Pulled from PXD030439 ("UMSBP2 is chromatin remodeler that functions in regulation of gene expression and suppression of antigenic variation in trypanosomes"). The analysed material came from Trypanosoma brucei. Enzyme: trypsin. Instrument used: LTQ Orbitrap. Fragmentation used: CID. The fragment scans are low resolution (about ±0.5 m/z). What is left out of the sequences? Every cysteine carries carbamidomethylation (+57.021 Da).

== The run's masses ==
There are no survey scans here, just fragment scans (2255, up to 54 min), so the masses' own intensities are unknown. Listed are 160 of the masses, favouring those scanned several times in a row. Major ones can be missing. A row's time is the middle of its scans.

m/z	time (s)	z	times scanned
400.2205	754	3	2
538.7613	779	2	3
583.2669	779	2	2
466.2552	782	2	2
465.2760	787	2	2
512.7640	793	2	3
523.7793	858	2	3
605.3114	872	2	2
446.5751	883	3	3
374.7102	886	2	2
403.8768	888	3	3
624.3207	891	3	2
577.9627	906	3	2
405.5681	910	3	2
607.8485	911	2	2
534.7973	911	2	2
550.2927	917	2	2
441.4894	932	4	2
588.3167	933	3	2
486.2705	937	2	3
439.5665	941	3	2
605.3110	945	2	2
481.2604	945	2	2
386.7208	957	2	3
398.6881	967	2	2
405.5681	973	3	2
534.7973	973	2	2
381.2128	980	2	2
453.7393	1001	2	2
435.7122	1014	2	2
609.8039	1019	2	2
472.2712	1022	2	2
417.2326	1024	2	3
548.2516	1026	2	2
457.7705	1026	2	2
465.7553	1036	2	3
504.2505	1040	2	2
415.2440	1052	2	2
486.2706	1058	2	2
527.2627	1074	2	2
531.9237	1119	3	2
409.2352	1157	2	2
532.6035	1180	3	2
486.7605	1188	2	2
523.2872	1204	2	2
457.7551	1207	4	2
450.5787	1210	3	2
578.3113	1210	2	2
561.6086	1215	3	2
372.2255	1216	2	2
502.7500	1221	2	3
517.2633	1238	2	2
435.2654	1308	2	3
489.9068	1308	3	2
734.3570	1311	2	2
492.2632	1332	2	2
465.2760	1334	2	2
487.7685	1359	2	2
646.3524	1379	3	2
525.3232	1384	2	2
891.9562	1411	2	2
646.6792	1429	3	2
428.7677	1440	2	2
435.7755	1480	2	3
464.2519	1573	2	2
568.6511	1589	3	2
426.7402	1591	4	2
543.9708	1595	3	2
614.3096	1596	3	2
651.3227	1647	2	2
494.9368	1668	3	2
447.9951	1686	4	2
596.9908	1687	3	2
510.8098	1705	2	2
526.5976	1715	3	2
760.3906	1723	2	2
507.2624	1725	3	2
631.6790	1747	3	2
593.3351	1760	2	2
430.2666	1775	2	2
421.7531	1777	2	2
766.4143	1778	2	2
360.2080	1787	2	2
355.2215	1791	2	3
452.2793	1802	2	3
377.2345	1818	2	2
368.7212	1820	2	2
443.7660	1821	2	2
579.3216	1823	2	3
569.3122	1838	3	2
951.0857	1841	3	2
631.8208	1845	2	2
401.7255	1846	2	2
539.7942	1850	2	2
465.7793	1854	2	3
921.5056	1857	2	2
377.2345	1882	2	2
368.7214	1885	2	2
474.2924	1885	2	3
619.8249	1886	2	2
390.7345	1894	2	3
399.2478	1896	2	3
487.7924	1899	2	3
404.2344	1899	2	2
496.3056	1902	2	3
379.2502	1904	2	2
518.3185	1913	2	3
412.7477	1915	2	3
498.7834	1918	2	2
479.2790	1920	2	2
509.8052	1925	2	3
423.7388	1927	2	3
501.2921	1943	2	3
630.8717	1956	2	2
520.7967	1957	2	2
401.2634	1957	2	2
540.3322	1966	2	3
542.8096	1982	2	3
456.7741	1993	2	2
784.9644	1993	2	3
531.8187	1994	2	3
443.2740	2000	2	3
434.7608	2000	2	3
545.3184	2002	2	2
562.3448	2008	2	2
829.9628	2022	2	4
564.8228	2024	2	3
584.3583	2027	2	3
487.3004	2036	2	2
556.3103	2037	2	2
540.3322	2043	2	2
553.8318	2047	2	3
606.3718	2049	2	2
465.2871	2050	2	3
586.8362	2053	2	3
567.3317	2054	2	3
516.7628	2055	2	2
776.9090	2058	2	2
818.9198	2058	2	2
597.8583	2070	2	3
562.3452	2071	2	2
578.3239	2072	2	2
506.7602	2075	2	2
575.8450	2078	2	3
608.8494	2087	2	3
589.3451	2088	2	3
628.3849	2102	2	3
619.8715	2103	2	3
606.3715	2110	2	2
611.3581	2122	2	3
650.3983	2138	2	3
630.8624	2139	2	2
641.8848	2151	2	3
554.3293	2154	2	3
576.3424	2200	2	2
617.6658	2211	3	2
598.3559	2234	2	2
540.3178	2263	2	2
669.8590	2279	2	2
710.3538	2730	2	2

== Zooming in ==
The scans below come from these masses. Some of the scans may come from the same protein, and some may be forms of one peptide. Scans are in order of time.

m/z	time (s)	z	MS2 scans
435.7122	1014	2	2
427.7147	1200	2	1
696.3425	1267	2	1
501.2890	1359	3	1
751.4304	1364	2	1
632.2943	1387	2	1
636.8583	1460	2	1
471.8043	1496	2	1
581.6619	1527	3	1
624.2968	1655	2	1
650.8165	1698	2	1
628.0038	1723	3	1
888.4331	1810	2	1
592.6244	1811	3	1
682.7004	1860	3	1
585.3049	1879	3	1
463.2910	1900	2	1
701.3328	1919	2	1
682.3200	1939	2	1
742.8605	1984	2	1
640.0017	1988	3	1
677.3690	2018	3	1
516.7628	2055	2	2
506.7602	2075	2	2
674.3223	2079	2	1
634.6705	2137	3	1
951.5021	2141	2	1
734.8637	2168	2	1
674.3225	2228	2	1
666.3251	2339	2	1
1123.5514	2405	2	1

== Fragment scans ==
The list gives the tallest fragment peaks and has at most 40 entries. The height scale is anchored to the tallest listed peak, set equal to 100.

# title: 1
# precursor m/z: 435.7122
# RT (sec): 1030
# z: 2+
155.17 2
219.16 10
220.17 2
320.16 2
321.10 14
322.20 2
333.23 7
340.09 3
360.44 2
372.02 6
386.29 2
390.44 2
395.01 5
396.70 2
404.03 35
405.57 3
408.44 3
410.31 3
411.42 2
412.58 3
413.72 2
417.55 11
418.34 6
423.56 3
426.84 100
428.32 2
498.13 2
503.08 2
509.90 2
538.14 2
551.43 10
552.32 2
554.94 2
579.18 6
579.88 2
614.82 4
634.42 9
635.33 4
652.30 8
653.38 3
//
Sequence: M(ox)ATFAGTR
Confidence: 0.98
Other contenders: none
Peak identities: 426.84 precursor-H2O++, 404.03 y4, 219.16 b2, 551.43 y5, 634.42 y6-H2O, 652.30 y6, 333.23 y3, 653.38 y6 13C, 538.14 b5, 552.32 y5 13C, 320.16 b3

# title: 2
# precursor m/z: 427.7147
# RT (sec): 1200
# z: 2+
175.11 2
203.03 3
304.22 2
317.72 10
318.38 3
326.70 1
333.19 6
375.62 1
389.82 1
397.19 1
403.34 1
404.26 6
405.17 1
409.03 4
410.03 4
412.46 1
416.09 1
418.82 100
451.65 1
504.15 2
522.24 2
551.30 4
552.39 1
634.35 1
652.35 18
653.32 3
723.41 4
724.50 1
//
Compared with scan 1, this peptide measures about 16.00 Da lighter. Recurring here: scan 1's y3, y4 and y6. Moved by the same mass: scan 1's b2 to 203.03, b5 to 522.24.
Sequence: MATFAGTR
Confidence: 0.99
Other contenders: none
Peak identities: 418.82 precursor-H2O++, 652.35 y6, 317.72 y6-H2O++, 333.19 y3, 404.26 y4, 723.41 y7, 203.03 b2, 653.32 y6 13C, 522.24 b5, 724.50 y7 13C, 405.17 y4 13C

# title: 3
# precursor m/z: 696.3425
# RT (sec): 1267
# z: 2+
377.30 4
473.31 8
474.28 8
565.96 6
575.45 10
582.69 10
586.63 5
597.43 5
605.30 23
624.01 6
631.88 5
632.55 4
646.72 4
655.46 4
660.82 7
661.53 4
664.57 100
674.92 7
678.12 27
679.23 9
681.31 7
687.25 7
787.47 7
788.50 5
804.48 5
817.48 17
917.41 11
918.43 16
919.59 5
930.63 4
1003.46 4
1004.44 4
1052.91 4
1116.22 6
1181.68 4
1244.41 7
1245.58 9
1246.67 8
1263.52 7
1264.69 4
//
Sequence: KGM(ox)ELPDSELEK
Confidence: 0.95
Other contenders: none
Peak identities: 605.30 y5, 817.48 y7, 575.45 b5, 1245.58 b11, 787.47 b7, 1263.52 y11, 930.63 y8, 1264.69 y11 13C, 655.46 b6-NH3, 632.55 y11++, 1003.46 b9

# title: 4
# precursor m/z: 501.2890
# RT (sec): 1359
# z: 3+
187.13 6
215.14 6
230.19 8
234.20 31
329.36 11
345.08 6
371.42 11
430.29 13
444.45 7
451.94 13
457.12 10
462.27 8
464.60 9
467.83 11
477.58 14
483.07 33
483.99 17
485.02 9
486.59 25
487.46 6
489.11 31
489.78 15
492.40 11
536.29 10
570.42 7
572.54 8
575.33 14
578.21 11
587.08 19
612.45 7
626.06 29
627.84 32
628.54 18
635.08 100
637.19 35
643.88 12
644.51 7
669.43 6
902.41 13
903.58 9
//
Sequence: TKEKLPTELVESK
Confidence: 0.99
Other contenders: none
Peak identities: 635.08 b11++, 637.19 y11++, 627.84 y11-H2O++, 234.20 y2, 626.06 b11-H2O++, 575.33 y5, 902.41 y8, 451.94 y8++, 467.83 y12+++, 903.58 y8 13C, 464.60 b8++, 462.27 y4, 572.54 y10++, 230.19 b2, 570.42 b10++, 345.08 y3-H2O

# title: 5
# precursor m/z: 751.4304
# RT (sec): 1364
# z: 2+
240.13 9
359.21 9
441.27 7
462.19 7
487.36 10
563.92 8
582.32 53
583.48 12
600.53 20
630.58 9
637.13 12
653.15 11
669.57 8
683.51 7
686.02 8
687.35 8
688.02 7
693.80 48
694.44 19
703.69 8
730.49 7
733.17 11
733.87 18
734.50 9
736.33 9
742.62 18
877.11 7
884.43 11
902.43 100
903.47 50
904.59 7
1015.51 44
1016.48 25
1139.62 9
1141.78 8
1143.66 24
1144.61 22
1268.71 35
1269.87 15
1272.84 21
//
The same neutral mass as scan 4, at another charge and at about the same time. The peaks in common include that scan's y4, y8 and y11++.
Sequence: TKEKLPTELVESK
Confidence: 0.99
Other contenders: none
Peak identities: 902.43 y8, 582.32 b5-H2O, 903.47 y8 13C, 1015.51 y9, 1268.71 b11, 1016.48 y9 13C, 1143.66 y10, 1272.84 y11, 600.53 b5, 742.62 precursor-H2O++, 1269.87 b11 13C, 637.13 y11++, 884.43 y8-H2O, 487.36 b4, 359.21 b3, 1139.62 b10, 687.35 y6-NH3, 462.19 y4

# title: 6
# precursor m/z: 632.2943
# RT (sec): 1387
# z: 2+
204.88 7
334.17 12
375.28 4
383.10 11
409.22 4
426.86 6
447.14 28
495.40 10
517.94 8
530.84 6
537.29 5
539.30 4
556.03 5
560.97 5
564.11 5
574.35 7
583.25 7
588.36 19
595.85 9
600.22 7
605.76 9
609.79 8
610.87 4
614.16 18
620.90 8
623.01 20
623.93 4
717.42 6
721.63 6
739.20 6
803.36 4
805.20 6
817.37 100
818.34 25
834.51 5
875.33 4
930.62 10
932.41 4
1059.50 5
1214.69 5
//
Relative to scan 3, the neutral mass is about 128.10 Da lighter. The peaks in common include scan 3's y7 and y8. Moved by the same mass: that scan's b5 to 447.14 (b4 here), b9 to 875.33 (b8 here).
Sequence: GM(ox)ELPDSELEK
Confidence: 0.99
Other contenders: none
Peak identities: 817.37 y7, 447.14 b4, 818.34 y7 13C, 623.01 precursor-H2O++, 588.36 y5-NH3, 334.17 b3, 930.62 y8, 204.88 b2, 1059.50 y9, 875.33 b8, 409.22 y7++

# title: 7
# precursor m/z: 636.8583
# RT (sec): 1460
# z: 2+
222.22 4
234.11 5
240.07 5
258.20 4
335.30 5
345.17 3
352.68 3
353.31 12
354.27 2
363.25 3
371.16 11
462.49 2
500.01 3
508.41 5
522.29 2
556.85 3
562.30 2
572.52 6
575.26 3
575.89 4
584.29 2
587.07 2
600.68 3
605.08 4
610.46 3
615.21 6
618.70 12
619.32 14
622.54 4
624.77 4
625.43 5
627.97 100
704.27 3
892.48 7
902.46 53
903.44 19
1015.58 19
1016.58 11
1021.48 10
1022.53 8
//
Compared with scan 4, the neutral mass is about 229.14 Da lighter. Shared peaks include scan 4's y2, y5 and y8.
Sequence: EKLPTELVESK
Confidence: 0.99
Other contenders: none
Peak identities: 627.97 precursor-H2O++, 902.46 y8, 903.44 y8 13C, 1015.58 y9, 371.16 b3, 1016.58 y9 13C, 1021.48 b9-H2O, 892.48 b8-H2O, 240.07 b2-H2O, 508.41 y9++, 234.11 y2, 258.20 b2, 345.17 y3-H2O, 704.27 y6, 363.25 y3, 352.68 y6++, 575.26 y5

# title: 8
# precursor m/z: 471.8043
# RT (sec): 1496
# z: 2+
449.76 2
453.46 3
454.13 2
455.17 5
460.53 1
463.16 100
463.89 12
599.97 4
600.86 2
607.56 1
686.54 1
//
Sequence: QKLAELLK
Confidence: 0.60
Other contenders: anything else - 0.40
Peak identities: 463.16 precursor-H2O++

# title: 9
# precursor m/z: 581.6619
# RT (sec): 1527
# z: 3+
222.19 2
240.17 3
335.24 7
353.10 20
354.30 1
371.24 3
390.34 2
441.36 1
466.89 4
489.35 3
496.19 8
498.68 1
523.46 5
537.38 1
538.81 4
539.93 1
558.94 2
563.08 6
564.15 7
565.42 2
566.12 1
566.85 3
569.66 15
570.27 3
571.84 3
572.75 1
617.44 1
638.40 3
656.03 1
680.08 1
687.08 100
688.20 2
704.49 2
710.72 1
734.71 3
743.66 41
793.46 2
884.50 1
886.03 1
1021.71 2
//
Sequence: EKLPTELVESKVNTR
Confidence: 0.99
Other contenders: none
Peak identities: 687.08 y12++, 743.66 y13++, 353.10 y6++ or b3-H2O, 569.66 b5, 496.19 y13+++, 564.15 b10++, 523.46 y9++, 466.89 y8++, 538.81 y14+++, 371.24 b3, 638.40 y11++, 489.35 y4, 240.17 b2-H2O

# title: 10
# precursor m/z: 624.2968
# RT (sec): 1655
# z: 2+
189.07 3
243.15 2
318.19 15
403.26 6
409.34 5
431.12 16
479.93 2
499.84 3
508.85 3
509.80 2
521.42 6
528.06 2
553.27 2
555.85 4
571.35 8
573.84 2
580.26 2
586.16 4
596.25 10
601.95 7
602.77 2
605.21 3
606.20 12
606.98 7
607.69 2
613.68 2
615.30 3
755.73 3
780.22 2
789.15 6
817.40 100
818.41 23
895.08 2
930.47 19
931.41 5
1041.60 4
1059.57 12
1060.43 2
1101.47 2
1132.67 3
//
Against scan 6, this peptide measures about 16.00 Da lighter. Recurring here: scan 6's y7, y7++, y8 and y9. Shifted by that mass: that scan's b2 to 189.07, b3 to 318.19, b4 to 431.12.
Sequence: GMELPDSELEK
Confidence: 0.99
Other contenders: none
Peak identities: 817.40 y7, 818.41 y7 13C, 930.47 y8, 431.12 b4, 318.19 b3, 1059.57 y9, 596.25 y10++, 403.26 a4, 931.41 y8 13C, 409.34 y7++, 1041.60 y9-H2O, 605.21 y5, 189.07 b2, 1101.47 b10, 1060.43 y9 13C

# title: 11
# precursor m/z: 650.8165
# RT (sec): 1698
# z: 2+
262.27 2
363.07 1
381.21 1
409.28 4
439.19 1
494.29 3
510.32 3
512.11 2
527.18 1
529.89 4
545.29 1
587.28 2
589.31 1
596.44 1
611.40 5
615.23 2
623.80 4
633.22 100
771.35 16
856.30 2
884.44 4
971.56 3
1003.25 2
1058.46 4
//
Sequence: ELSSLCTTFSR
Confidence: 0.99
Other contenders: none
Peak identities: 771.35 y6, 611.40 y5, 1058.46 y9, 529.89 y9++, 409.28 y3, 884.44 y7, 510.32 y4, 971.56 y8, 262.27 y2

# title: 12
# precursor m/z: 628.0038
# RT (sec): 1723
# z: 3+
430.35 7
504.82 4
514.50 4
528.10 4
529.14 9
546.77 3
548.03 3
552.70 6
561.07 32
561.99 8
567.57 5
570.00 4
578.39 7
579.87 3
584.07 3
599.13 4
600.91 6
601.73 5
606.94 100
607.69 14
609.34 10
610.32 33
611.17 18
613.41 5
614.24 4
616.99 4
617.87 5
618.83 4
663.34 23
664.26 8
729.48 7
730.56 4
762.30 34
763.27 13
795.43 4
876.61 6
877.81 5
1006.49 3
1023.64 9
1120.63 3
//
Sequence: LRDYDVPFM(ox)INQVKK
Confidence: 0.90
Other contenders: none
Peak identities: 762.30 b6, 610.32 y10++, 561.07 y9++, 663.34 b5, 763.27 b6 13C, 1023.64 y8, 664.26 b5 13C, 729.48 y6, 876.61 y7, 730.56 y6 13C, 795.43 b13-H2O++, 1006.49 b8, 1120.63 y9

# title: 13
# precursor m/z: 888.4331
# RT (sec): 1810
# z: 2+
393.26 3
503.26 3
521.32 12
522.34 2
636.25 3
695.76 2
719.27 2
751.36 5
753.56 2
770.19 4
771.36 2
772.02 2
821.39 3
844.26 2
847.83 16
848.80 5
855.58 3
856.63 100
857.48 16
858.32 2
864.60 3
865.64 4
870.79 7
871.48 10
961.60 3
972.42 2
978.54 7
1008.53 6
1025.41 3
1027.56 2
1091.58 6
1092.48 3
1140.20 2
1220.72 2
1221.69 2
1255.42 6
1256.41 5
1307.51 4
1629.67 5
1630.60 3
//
Sequence: FSSFSELNLDDKM(ox)VK
Confidence: 0.99
Other contenders: none
Peak identities: 521.32 y4, 978.54 y8, 1091.58 y9, 1255.42 b11, 1008.53 b9-NH3, 1256.41 b11 13C, 751.36 y6, 1629.67 b14, 1307.51 y11, 1630.60 b14 13C, 1025.41 b9, 1092.48 y9 13C, 961.60 y8-NH3, 393.26 y3, 864.60 y7, 636.25 y5, 503.26 y4-H2O, 1220.72 y10, 522.34 y4 13C

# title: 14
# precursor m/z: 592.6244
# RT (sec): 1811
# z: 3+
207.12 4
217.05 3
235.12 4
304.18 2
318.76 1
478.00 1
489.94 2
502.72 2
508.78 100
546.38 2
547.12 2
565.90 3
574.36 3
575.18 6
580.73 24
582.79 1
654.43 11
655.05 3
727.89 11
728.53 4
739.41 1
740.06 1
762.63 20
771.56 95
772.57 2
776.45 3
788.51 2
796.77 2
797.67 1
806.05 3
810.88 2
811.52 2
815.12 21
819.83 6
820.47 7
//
Sequence: FSSFSELNLDDKM(ox)VK
Confidence: 0.99
Other contenders: none
Peak identities: 508.78 y13-H2O+++, 771.56 y13++, 815.12 y14++, 762.63 y13-H2O++, 654.43 y11++, 727.89 y12++, 235.12 b2, 207.12 a2, 806.05 y14-H2O++, 217.05 b2-H2O

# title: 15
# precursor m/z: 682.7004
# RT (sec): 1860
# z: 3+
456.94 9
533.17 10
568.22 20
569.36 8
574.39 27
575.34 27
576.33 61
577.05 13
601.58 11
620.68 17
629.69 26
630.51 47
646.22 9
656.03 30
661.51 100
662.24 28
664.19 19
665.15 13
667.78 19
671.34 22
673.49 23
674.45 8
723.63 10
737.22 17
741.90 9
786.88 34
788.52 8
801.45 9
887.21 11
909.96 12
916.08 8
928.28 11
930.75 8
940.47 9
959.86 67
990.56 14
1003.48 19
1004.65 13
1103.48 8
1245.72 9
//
Compared with scan 3, the neutral mass is about 654.41 Da heavier. Recurring here: that scan's b5, b9 and b11. Moved by the same mass, divided by the ion's charge: that scan's y11++ to 959.86 (y17++ here).
Sequence: KGM(ox)ELPDSELEKVVSLQK
Confidence: 0.90
Other contenders: none
Peak identities: 959.86 y17++, 630.51 y11++, 786.88 b14++, 575.34 b5, 574.39 y5, 673.49 y6, 1003.48 b9, 737.22 b13++, 1004.65 b9 13C, 801.45 y7, 1245.72 b11, 674.45 y6 13C

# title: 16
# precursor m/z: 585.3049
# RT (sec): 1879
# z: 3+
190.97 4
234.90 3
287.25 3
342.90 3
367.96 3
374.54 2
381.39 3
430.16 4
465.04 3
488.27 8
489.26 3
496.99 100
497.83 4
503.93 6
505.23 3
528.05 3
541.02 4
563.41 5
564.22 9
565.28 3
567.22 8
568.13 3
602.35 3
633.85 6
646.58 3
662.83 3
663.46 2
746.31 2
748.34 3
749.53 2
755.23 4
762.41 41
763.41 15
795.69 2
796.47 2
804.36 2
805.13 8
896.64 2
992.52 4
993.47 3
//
Relative to scan 12, this peptide measures about 128.10 Da lighter. The peaks in common include that scan's b5 and b6. Shifted by that mass, divided by the ion's charge: that scan's y7 to 748.34 (y6 here), y9 to 992.52 (y8 here), y9++ to 496.99 (y8++ here).
Sequence: LRDYDVPFM(ox)INQVK
Confidence: 0.99
Other contenders: none
Peak identities: 496.99 y8++, 762.41 b6, 763.41 b6 13C, 488.27 y4, 503.93 b8++, 633.85 b10++, 992.52 y8, 748.34 y6, 489.26 y4 13C, 804.36 b13++, 663.46 b5

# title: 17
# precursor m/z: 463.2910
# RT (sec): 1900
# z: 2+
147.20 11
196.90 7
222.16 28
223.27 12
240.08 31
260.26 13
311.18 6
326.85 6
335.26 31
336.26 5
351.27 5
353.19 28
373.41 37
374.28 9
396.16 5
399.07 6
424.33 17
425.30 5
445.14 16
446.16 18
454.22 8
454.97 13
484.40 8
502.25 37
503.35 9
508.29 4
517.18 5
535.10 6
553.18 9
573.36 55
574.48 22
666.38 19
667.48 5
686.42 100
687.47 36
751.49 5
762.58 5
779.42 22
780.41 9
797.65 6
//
Sequence: (pyro)-QKLAELLK
Confidence: 0.99
Other contenders: none
Peak identities: 686.42 y6, 573.36 y5, 502.25 y4, 373.41 y3, 687.47 y6 13C, 240.08 b2, 335.26 b3-H2O, 353.19 b3, 222.16 b2-H2O, 574.48 y5 13C, 779.42 b7, 666.38 b6, 424.33 b4, 260.26 y2, 147.20 y1, 503.35 y4 13C, 374.28 y3 13C, 553.18 b5, 780.41 b7 13C, 484.40 y4-H2O, 454.22 precursor-H2O++, 797.65 y7-NH3, 751.49 a7, 425.30 b4 13C, 667.48 b6 13C, 396.16 a4

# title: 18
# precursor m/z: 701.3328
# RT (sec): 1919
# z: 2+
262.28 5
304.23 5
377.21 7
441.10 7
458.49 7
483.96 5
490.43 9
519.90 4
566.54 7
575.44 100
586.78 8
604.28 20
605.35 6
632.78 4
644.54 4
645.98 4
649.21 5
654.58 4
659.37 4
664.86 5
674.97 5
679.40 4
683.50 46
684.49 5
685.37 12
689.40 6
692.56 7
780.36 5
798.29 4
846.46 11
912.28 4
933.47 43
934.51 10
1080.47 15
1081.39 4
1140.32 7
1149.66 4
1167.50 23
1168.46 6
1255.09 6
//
Relative to scan 13, this peptide measures about 374.20 Da lighter. Moved by the same mass: that scan's y5 to 262.28 (y2 here), y6 to 377.21 (y3 here), y7 to 490.43 (y4 here), y8 to 604.28 (y5 here), y10 to 846.46 (y7 here).
Sequence: FSSFSELNLDDK
Confidence: 0.99
Other contenders: none
Peak identities: 575.44 y10-H2O++, 933.47 y8, 1167.50 y10, 604.28 y5, 1080.47 y9, 685.37 b6, 846.46 y7, 934.51 y8 13C, 490.43 y4, 377.21 y3, 441.10 a4, 692.56 precursor-H2O++, 1168.46 y10 13C, 605.35 y5 13C, 262.28 y2, 780.36 b7-H2O, 304.23 b3-H2O, 1149.66 y10-H2O, 798.29 b7, 1081.39 y9 13C, 912.28 b8

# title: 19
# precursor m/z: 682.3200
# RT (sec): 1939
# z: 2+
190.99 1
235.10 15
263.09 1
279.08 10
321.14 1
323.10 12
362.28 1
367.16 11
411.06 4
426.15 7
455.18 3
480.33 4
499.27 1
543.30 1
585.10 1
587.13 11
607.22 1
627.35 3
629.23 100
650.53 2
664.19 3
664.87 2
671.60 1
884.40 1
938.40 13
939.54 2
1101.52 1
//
Sequence: M(ox)DYPTLFSVM(ox)K
Confidence: 0.90
Other contenders: none
Peak identities: 235.10 a2, 938.40 y8, 426.15 b3, 480.33 y4, 627.35 y5, 939.54 y8 13C, 884.40 b7, 263.09 b2

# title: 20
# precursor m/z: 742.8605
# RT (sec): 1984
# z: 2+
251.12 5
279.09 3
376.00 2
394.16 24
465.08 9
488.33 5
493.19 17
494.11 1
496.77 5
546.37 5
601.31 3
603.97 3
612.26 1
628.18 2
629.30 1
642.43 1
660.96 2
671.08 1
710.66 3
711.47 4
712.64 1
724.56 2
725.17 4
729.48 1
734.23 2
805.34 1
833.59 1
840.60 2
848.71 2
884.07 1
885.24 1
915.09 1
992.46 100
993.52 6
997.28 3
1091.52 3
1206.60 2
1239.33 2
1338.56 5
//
Relative to scan 16, this peptide measures about 269.19 Da lighter. Recurring here: scan 16's y4, y8 and y8++. Moved by the same mass: scan 16's b5 to 394.16 (b3 here), b6 to 493.19 (b4 here).
Sequence: DYDVPFM(ox)INQVK
Confidence: 0.99
Other contenders: none
Peak identities: 992.46 y8, 394.16 b3, 493.19 b4, 465.08 a4, 993.52 y8 13C, 546.37 y9++, 251.12 a2, 496.77 y8++, 1338.56 b11, 488.33 y4, 1091.52 y9, 997.28 b8, 603.97 y10++, 601.31 y5, 279.09 b2, 1206.60 y10, 494.11 b4 13C

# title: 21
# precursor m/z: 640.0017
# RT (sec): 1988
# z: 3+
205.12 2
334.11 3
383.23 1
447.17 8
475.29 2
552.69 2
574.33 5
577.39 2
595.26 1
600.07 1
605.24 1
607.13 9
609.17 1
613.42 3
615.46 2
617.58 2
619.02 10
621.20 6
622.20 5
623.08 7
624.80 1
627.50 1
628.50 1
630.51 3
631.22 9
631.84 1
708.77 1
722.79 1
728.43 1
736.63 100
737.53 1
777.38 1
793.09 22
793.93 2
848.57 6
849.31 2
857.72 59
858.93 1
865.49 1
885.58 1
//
Against scan 15, this peptide measures about 128.10 Da lighter. The peaks in common include scan 15's y5 and y11++. Moved by the same mass: that scan's b5 to 447.17 (b4 here).
Sequence: GM(ox)ELPDSELEKVVSLQK
Confidence: 0.90
Other contenders: none
Peak identities: 736.63 y13++, 857.72 y15++, 793.09 y14++, 631.22 a6, 447.17 b4, 848.57 y15-H2O++, 574.33 y5, 334.11 b3, 630.51 y11++

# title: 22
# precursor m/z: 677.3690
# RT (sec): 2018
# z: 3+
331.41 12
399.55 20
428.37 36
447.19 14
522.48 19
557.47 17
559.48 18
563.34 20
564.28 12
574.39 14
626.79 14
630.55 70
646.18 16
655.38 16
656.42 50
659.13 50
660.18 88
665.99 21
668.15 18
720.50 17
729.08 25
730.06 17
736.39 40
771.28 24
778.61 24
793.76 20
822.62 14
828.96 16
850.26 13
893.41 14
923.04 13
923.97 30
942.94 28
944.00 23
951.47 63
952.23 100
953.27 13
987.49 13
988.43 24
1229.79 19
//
Against scan 15, the neutral mass is about 15.99 Da lighter. Shared peaks include scan 15's y5 and y11++. Shifted by that mass, divided by the ion's charge: that scan's b5 to 559.48, b9 to 987.49, b11 to 1229.79, b13++ to 729.08, b14++ to 778.61.
Sequence: KGMELPDSELEKVVSLQK
Confidence: 0.99
Other contenders: none
Peak identities: 630.55 y11++, 951.47 y17++, 656.42 b6, 736.39 y13++, 428.37 b4-H2O, 942.94 b17++ or y17-H2O++, 729.08 b13++, 771.28 b7, 778.61 b14++, 522.48 y9++, 1229.79 b11, 559.48 b5, 557.47 y5-NH3, 574.39 y5, 923.04 y16++, 987.49 b9

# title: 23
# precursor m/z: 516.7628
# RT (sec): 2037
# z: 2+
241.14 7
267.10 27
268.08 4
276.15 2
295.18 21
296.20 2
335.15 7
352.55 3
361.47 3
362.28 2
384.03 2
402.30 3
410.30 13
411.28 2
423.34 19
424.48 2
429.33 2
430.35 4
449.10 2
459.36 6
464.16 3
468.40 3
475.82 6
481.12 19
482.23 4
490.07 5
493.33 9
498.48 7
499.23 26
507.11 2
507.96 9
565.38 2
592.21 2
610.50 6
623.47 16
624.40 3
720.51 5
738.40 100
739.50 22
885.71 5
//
Sequence: FFDVTFTR
Confidence: 0.98
Other contenders: none
Peak identities: 738.40 y6, 267.10 a2, 295.18 b2, 423.34 y3, 623.47 y5, 410.30 b3, 507.96 precursor-H2O++, 610.50 b5, 885.71 y7, 720.51 y6-H2O, 624.40 y5 13C, 424.48 y3 13C, 276.15 y2, 411.28 b3 13C

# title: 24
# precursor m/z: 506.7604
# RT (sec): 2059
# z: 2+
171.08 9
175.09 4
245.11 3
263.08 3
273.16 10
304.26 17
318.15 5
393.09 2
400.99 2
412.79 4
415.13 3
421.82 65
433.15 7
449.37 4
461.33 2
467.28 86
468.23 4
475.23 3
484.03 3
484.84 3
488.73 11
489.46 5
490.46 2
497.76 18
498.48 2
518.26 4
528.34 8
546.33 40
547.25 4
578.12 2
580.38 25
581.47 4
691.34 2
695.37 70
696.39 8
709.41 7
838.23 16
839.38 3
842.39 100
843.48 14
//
Sequence: GLFDIYER
Confidence: 0.99
Other contenders: none
Peak identities: 842.39 y6, 467.28 y3, 695.37 y5, 421.82 y6++, 546.33 b5, 580.38 y4, 497.76 precursor-H2O++, 304.26 y2, 843.48 y6 13C, 171.08 b2, 528.34 b5-H2O, 696.39 y5 13C, 433.15 b4, 709.41 b6, 318.15 b3, 175.09 y1, 581.47 y4 13C, 468.23 y3 13C, 518.26 a5, 547.25 b5 13C, 415.13 b4-H2O, 691.34 b6-H2O

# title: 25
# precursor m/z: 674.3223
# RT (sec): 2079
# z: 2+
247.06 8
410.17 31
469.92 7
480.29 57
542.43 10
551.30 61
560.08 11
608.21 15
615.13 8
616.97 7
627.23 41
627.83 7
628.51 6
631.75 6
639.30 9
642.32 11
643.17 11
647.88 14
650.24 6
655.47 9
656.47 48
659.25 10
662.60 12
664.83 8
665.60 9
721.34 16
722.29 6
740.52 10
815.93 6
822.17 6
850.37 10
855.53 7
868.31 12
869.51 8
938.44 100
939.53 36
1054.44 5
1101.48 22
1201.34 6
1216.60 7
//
Against scan 19, the neutral mass is about 16.00 Da lighter. Shared peaks include that scan's y4, y5 and y8. Shifted by that mass: scan 19's b2 to 247.06, b3 to 410.17, b7 to 868.31.
Sequence: MDYPTLFSVM(ox)K
Confidence: 0.99
Other contenders: none
Peak identities: 938.44 y8, 551.30 y9++, 480.29 y4, 627.23 y5, 939.53 y8 13C, 410.17 b3, 1101.48 y9, 721.34 b6, 608.21 b5, 868.31 b7, 850.37 b7-H2O, 542.43 y9-H2O++, 740.52 y6, 665.60 precursor-H2O++, 869.51 b7 13C, 247.06 b2, 1216.60 y10, 469.92 y8++, 1201.34 b10, 1054.44 b9

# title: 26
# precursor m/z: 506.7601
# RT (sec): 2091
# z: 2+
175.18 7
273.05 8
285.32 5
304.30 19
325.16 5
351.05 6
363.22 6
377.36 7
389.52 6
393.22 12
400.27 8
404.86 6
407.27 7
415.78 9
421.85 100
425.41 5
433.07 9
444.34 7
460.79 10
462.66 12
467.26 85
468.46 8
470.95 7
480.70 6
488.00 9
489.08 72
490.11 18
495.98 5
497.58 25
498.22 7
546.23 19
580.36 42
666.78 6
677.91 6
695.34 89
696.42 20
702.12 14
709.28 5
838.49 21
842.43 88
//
The same precursor as scan 24. Shared peaks include that scan's b6, y1, y2, y3, y4, y5, y6 and y6++.
Sequence: GLFDIYER
Confidence: 0.99
Other contenders: none
Peak identities: 421.85 y6++, 695.34 y5, 842.43 y6, 467.26 y3, 580.36 y4, 497.58 precursor-H2O++, 838.49 b7, 696.42 y5 13C, 546.23 b5, 304.30 y2, 175.18 y1, 709.28 b6

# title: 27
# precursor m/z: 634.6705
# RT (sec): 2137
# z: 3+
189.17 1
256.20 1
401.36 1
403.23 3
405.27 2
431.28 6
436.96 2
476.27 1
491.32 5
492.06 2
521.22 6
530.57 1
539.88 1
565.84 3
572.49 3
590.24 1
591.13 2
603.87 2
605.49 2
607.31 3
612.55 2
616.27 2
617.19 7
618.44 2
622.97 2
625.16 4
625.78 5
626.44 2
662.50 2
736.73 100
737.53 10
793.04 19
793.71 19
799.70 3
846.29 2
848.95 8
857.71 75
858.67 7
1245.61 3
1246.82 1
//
Compared with scan 21, the neutral mass is about 15.99 Da lighter. Recurring here: that scan's y13++, y14++ and y15++. Shifted by that mass: scan 21's b4 to 431.28.
Sequence: GMELPDSELEKVVSLQK
Confidence: 0.90
Other contenders: none
Peak identities: 736.73 y13++, 857.71 y15++, 793.04 y14++, 848.95 y15-NH3++ or y15-H2O++, 431.28 b4, 491.32 y13+++, 625.16 b6-H2O, 403.23 a4

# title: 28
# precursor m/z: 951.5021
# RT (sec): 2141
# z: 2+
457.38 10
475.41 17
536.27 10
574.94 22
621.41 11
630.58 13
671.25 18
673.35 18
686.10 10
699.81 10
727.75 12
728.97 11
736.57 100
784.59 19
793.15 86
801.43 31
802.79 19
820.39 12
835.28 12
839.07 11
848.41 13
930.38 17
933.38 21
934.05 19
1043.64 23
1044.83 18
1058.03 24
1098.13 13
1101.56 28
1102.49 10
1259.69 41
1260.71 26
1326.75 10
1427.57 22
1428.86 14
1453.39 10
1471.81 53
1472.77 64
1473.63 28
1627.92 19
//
Against scan 21, the neutral mass is about 15.99 Da lighter. Recurring here: that scan's y11++, y13++ and y14++.
Sequence: GMELPDSELEKVVSLQK
Confidence: 0.99
Other contenders: none
Peak identities: 736.57 y13++, 793.15 y14++, 1471.81 y13, 1259.69 y11, 801.43 y7, 1101.56 b10, 1260.71 y11 13C, 1043.64 y9, 1427.57 b13, 1627.92 b15, 1044.83 y9 13C, 673.35 y6, 930.38 y8, 475.41 y4, 630.58 y11++, 621.41 y11-H2O++, 1102.49 b10 13C

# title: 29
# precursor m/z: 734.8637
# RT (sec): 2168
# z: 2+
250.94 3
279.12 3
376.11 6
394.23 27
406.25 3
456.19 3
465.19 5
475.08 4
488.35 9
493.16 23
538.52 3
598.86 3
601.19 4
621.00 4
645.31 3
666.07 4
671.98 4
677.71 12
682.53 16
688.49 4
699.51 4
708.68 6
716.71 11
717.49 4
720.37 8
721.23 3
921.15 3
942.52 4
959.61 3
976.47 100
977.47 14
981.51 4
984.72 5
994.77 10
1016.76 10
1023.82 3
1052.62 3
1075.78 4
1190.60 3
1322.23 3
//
Compared with scan 20, this peptide measures about 15.99 Da lighter. The peaks in common include that scan's b2, b3, b4 and y4. Moved by the same mass, divided by the ion's charge: that scan's b8 to 981.51, y8 to 976.47, y9 to 1075.78, y9++ to 538.52, y10 to 1190.60.
Sequence: DYDVPFMINQVK
Confidence: 0.99
Other contenders: none
Peak identities: 976.47 y8, 394.23 b3, 493.16 b4, 977.47 y8 13C, 677.71 y11++, 488.35 y4, 376.11 b3-H2O, 465.19 a4, 475.08 b4-H2O, 1075.78 y9, 981.51 b8, 538.52 y9++, 959.61 y8-NH3, 279.12 b2, 1190.60 y10

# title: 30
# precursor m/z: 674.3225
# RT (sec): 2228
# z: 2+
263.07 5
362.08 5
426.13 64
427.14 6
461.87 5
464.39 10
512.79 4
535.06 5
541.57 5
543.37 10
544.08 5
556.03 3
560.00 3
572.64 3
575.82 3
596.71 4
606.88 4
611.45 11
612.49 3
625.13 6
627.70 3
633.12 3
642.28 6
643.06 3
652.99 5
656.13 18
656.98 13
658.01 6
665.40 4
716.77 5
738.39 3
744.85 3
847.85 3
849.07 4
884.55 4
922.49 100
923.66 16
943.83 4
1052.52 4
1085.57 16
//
Relative to scan 19, this peptide measures about 16.00 Da lighter. The peaks in common include that scan's b2 and b3. Moved by the same mass: that scan's y4 to 464.39, y5 to 611.45, y8 to 922.49.
Sequence: M(ox)DYPTLFSVMK
Confidence: 0.90
Other contenders: none
Peak identities: 922.49 y8, 426.13 b3, 1085.57 y9, 923.66 y8 13C, 611.45 y5, 464.39 y4, 543.37 y9++, 427.14 b3 13C, 263.07 b2, 461.87 y8++, 665.40 precursor-H2O++, 1052.52 b9-H2O, 612.49 y5 13C

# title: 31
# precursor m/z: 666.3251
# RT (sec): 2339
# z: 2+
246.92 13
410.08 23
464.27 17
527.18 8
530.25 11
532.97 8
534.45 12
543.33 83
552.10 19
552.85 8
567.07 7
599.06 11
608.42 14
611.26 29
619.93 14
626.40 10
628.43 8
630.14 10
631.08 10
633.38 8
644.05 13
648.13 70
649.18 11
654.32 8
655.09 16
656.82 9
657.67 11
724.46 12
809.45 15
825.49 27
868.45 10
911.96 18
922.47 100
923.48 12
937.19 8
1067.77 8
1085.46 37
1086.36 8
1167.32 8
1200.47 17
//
Compared with scan 25, the neutral mass is about 15.99 Da lighter. Shared peaks include that scan's b2, b3, b5 and b7. Shifted by that mass: that scan's y4 to 464.27, y5 to 611.26, y6 to 724.46, y8 to 922.47, y9 to 1085.46.
Sequence: MDYPTLFSVMK
Confidence: 0.99
Other contenders: none
Peak identities: 922.47 y8, 543.33 y9++, 1085.46 y9, 611.26 y5, 825.49 y7, 410.08 b3, 1200.47 y10, 464.27 y4, 608.42 b5, 246.92 b2, 923.48 y8 13C, 534.45 y9-H2O++, 724.46 y6, 868.45 b7, 1086.36 y9 13C, 1167.32 b10-H2O

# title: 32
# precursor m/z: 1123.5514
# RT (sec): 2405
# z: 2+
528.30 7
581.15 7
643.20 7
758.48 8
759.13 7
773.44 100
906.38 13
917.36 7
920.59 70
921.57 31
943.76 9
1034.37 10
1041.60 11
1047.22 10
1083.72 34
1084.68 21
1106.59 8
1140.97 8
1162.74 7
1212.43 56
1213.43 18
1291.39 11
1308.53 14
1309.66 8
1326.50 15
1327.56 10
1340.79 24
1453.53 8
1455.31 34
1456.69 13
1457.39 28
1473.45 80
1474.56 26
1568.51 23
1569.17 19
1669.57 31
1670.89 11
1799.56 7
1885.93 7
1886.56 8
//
Sequence: FNVSETDLQEYFPLDTTVK
Confidence: 0.99
Other contenders: none
Peak identities: 773.44 y7, 1473.45 b12, 920.59 y8, 1212.43 y10, 1083.72 y9, 1669.57 y14, 921.57 y8 13C, 1474.56 b12 13C, 1340.79 y11, 1568.51 y13, 1084.68 y9 13C, 1213.43 y10 13C, 1326.50 b11, 1308.53 b11-H2O, 906.38 b8, 1456.69 b12-NH3, 1327.56 b11 13C, 1034.37 b9, 943.76 y16++, 1309.66 b11-H2O 13C, 1453.53 y12, 1885.93 y16

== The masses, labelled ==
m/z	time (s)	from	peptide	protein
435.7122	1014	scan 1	M(ox)ATFAGTR	Tb07.8P12.250
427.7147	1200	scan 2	MATFAGTR	Tb07.8P12.250
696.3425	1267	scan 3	KGM(ox)ELPDSELEK	Tb07.8P12.250
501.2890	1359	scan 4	TKEKLPTELVESK	Tb07.8P12.250
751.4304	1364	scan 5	TKEKLPTELVESK	Tb07.8P12.250
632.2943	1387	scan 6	GM(ox)ELPDSELEK	Tb07.8P12.250
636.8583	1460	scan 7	EKLPTELVESK	Tb07.8P12.250
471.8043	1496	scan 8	QKLAELLK (uncertain)	Tb07.8P12.250, if the peptide is right
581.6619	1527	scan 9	EKLPTELVESKVNTR	Tb07.8P12.250
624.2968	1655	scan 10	GMELPDSELEK	Tb07.8P12.250
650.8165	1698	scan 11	ELSSLCTTFSR	Tb07.8P12.250
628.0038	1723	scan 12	LRDYDVPFM(ox)INQVKK	Tb07.8P12.250
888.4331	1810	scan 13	FSSFSELNLDDKM(ox)VK	Tb07.8P12.250
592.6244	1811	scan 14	FSSFSELNLDDKM(ox)VK	Tb07.8P12.250
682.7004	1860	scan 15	KGM(ox)ELPDSELEKVVSLQK	Tb07.8P12.250
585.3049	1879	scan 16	LRDYDVPFM(ox)INQVK	Tb07.8P12.250
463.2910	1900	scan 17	(pyro)-QKLAELLK	Tb07.8P12.250
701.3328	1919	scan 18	FSSFSELNLDDK	Tb07.8P12.250
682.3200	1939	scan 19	M(ox)DYPTLFSVM(ox)K	Tb07.8P12.250
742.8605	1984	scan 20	DYDVPFM(ox)INQVK	Tb07.8P12.250
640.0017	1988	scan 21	GM(ox)ELPDSELEKVVSLQK	Tb07.8P12.250
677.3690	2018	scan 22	KGMELPDSELEKVVSLQK	Tb07.8P12.250
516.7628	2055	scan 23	FFDVTFTR	Tb07.8P12.250
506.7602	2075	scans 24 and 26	GLFDIYER	Tb07.8P12.250
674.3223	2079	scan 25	MDYPTLFSVM(ox)K	Tb07.8P12.250
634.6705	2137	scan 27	GMELPDSELEKVVSLQK	Tb07.8P12.250
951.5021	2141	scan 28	GMELPDSELEKVVSLQK	Tb07.8P12.250
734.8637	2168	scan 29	DYDVPFMINQVK	Tb07.8P12.250
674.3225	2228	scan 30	M(ox)DYPTLFSVMK	Tb07.8P12.250
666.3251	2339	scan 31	MDYPTLFSVMK	Tb07.8P12.250
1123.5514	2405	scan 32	FNVSETDLQEYFPLDTTVK	Tb07.8P12.250

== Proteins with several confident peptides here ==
- Scans 1, 2, 3, 4, 5, 6, 7, 9, 10, 11, 12, 13, 14, 15, 16, 17, 18, 19, 20, 21, 22, 23, 24, 25, 26, 27, 28, 29, 30, 31 and 32: 19 peptides of Thimet oligopeptidase A, putative (Tb07.8P12.250, Q57U35). These scans cover residues 152-180, 219-229, 264-286, 329-343, 346-380, 488-495 and 527-543 of its 685 residues. Scan 8 may belong here too.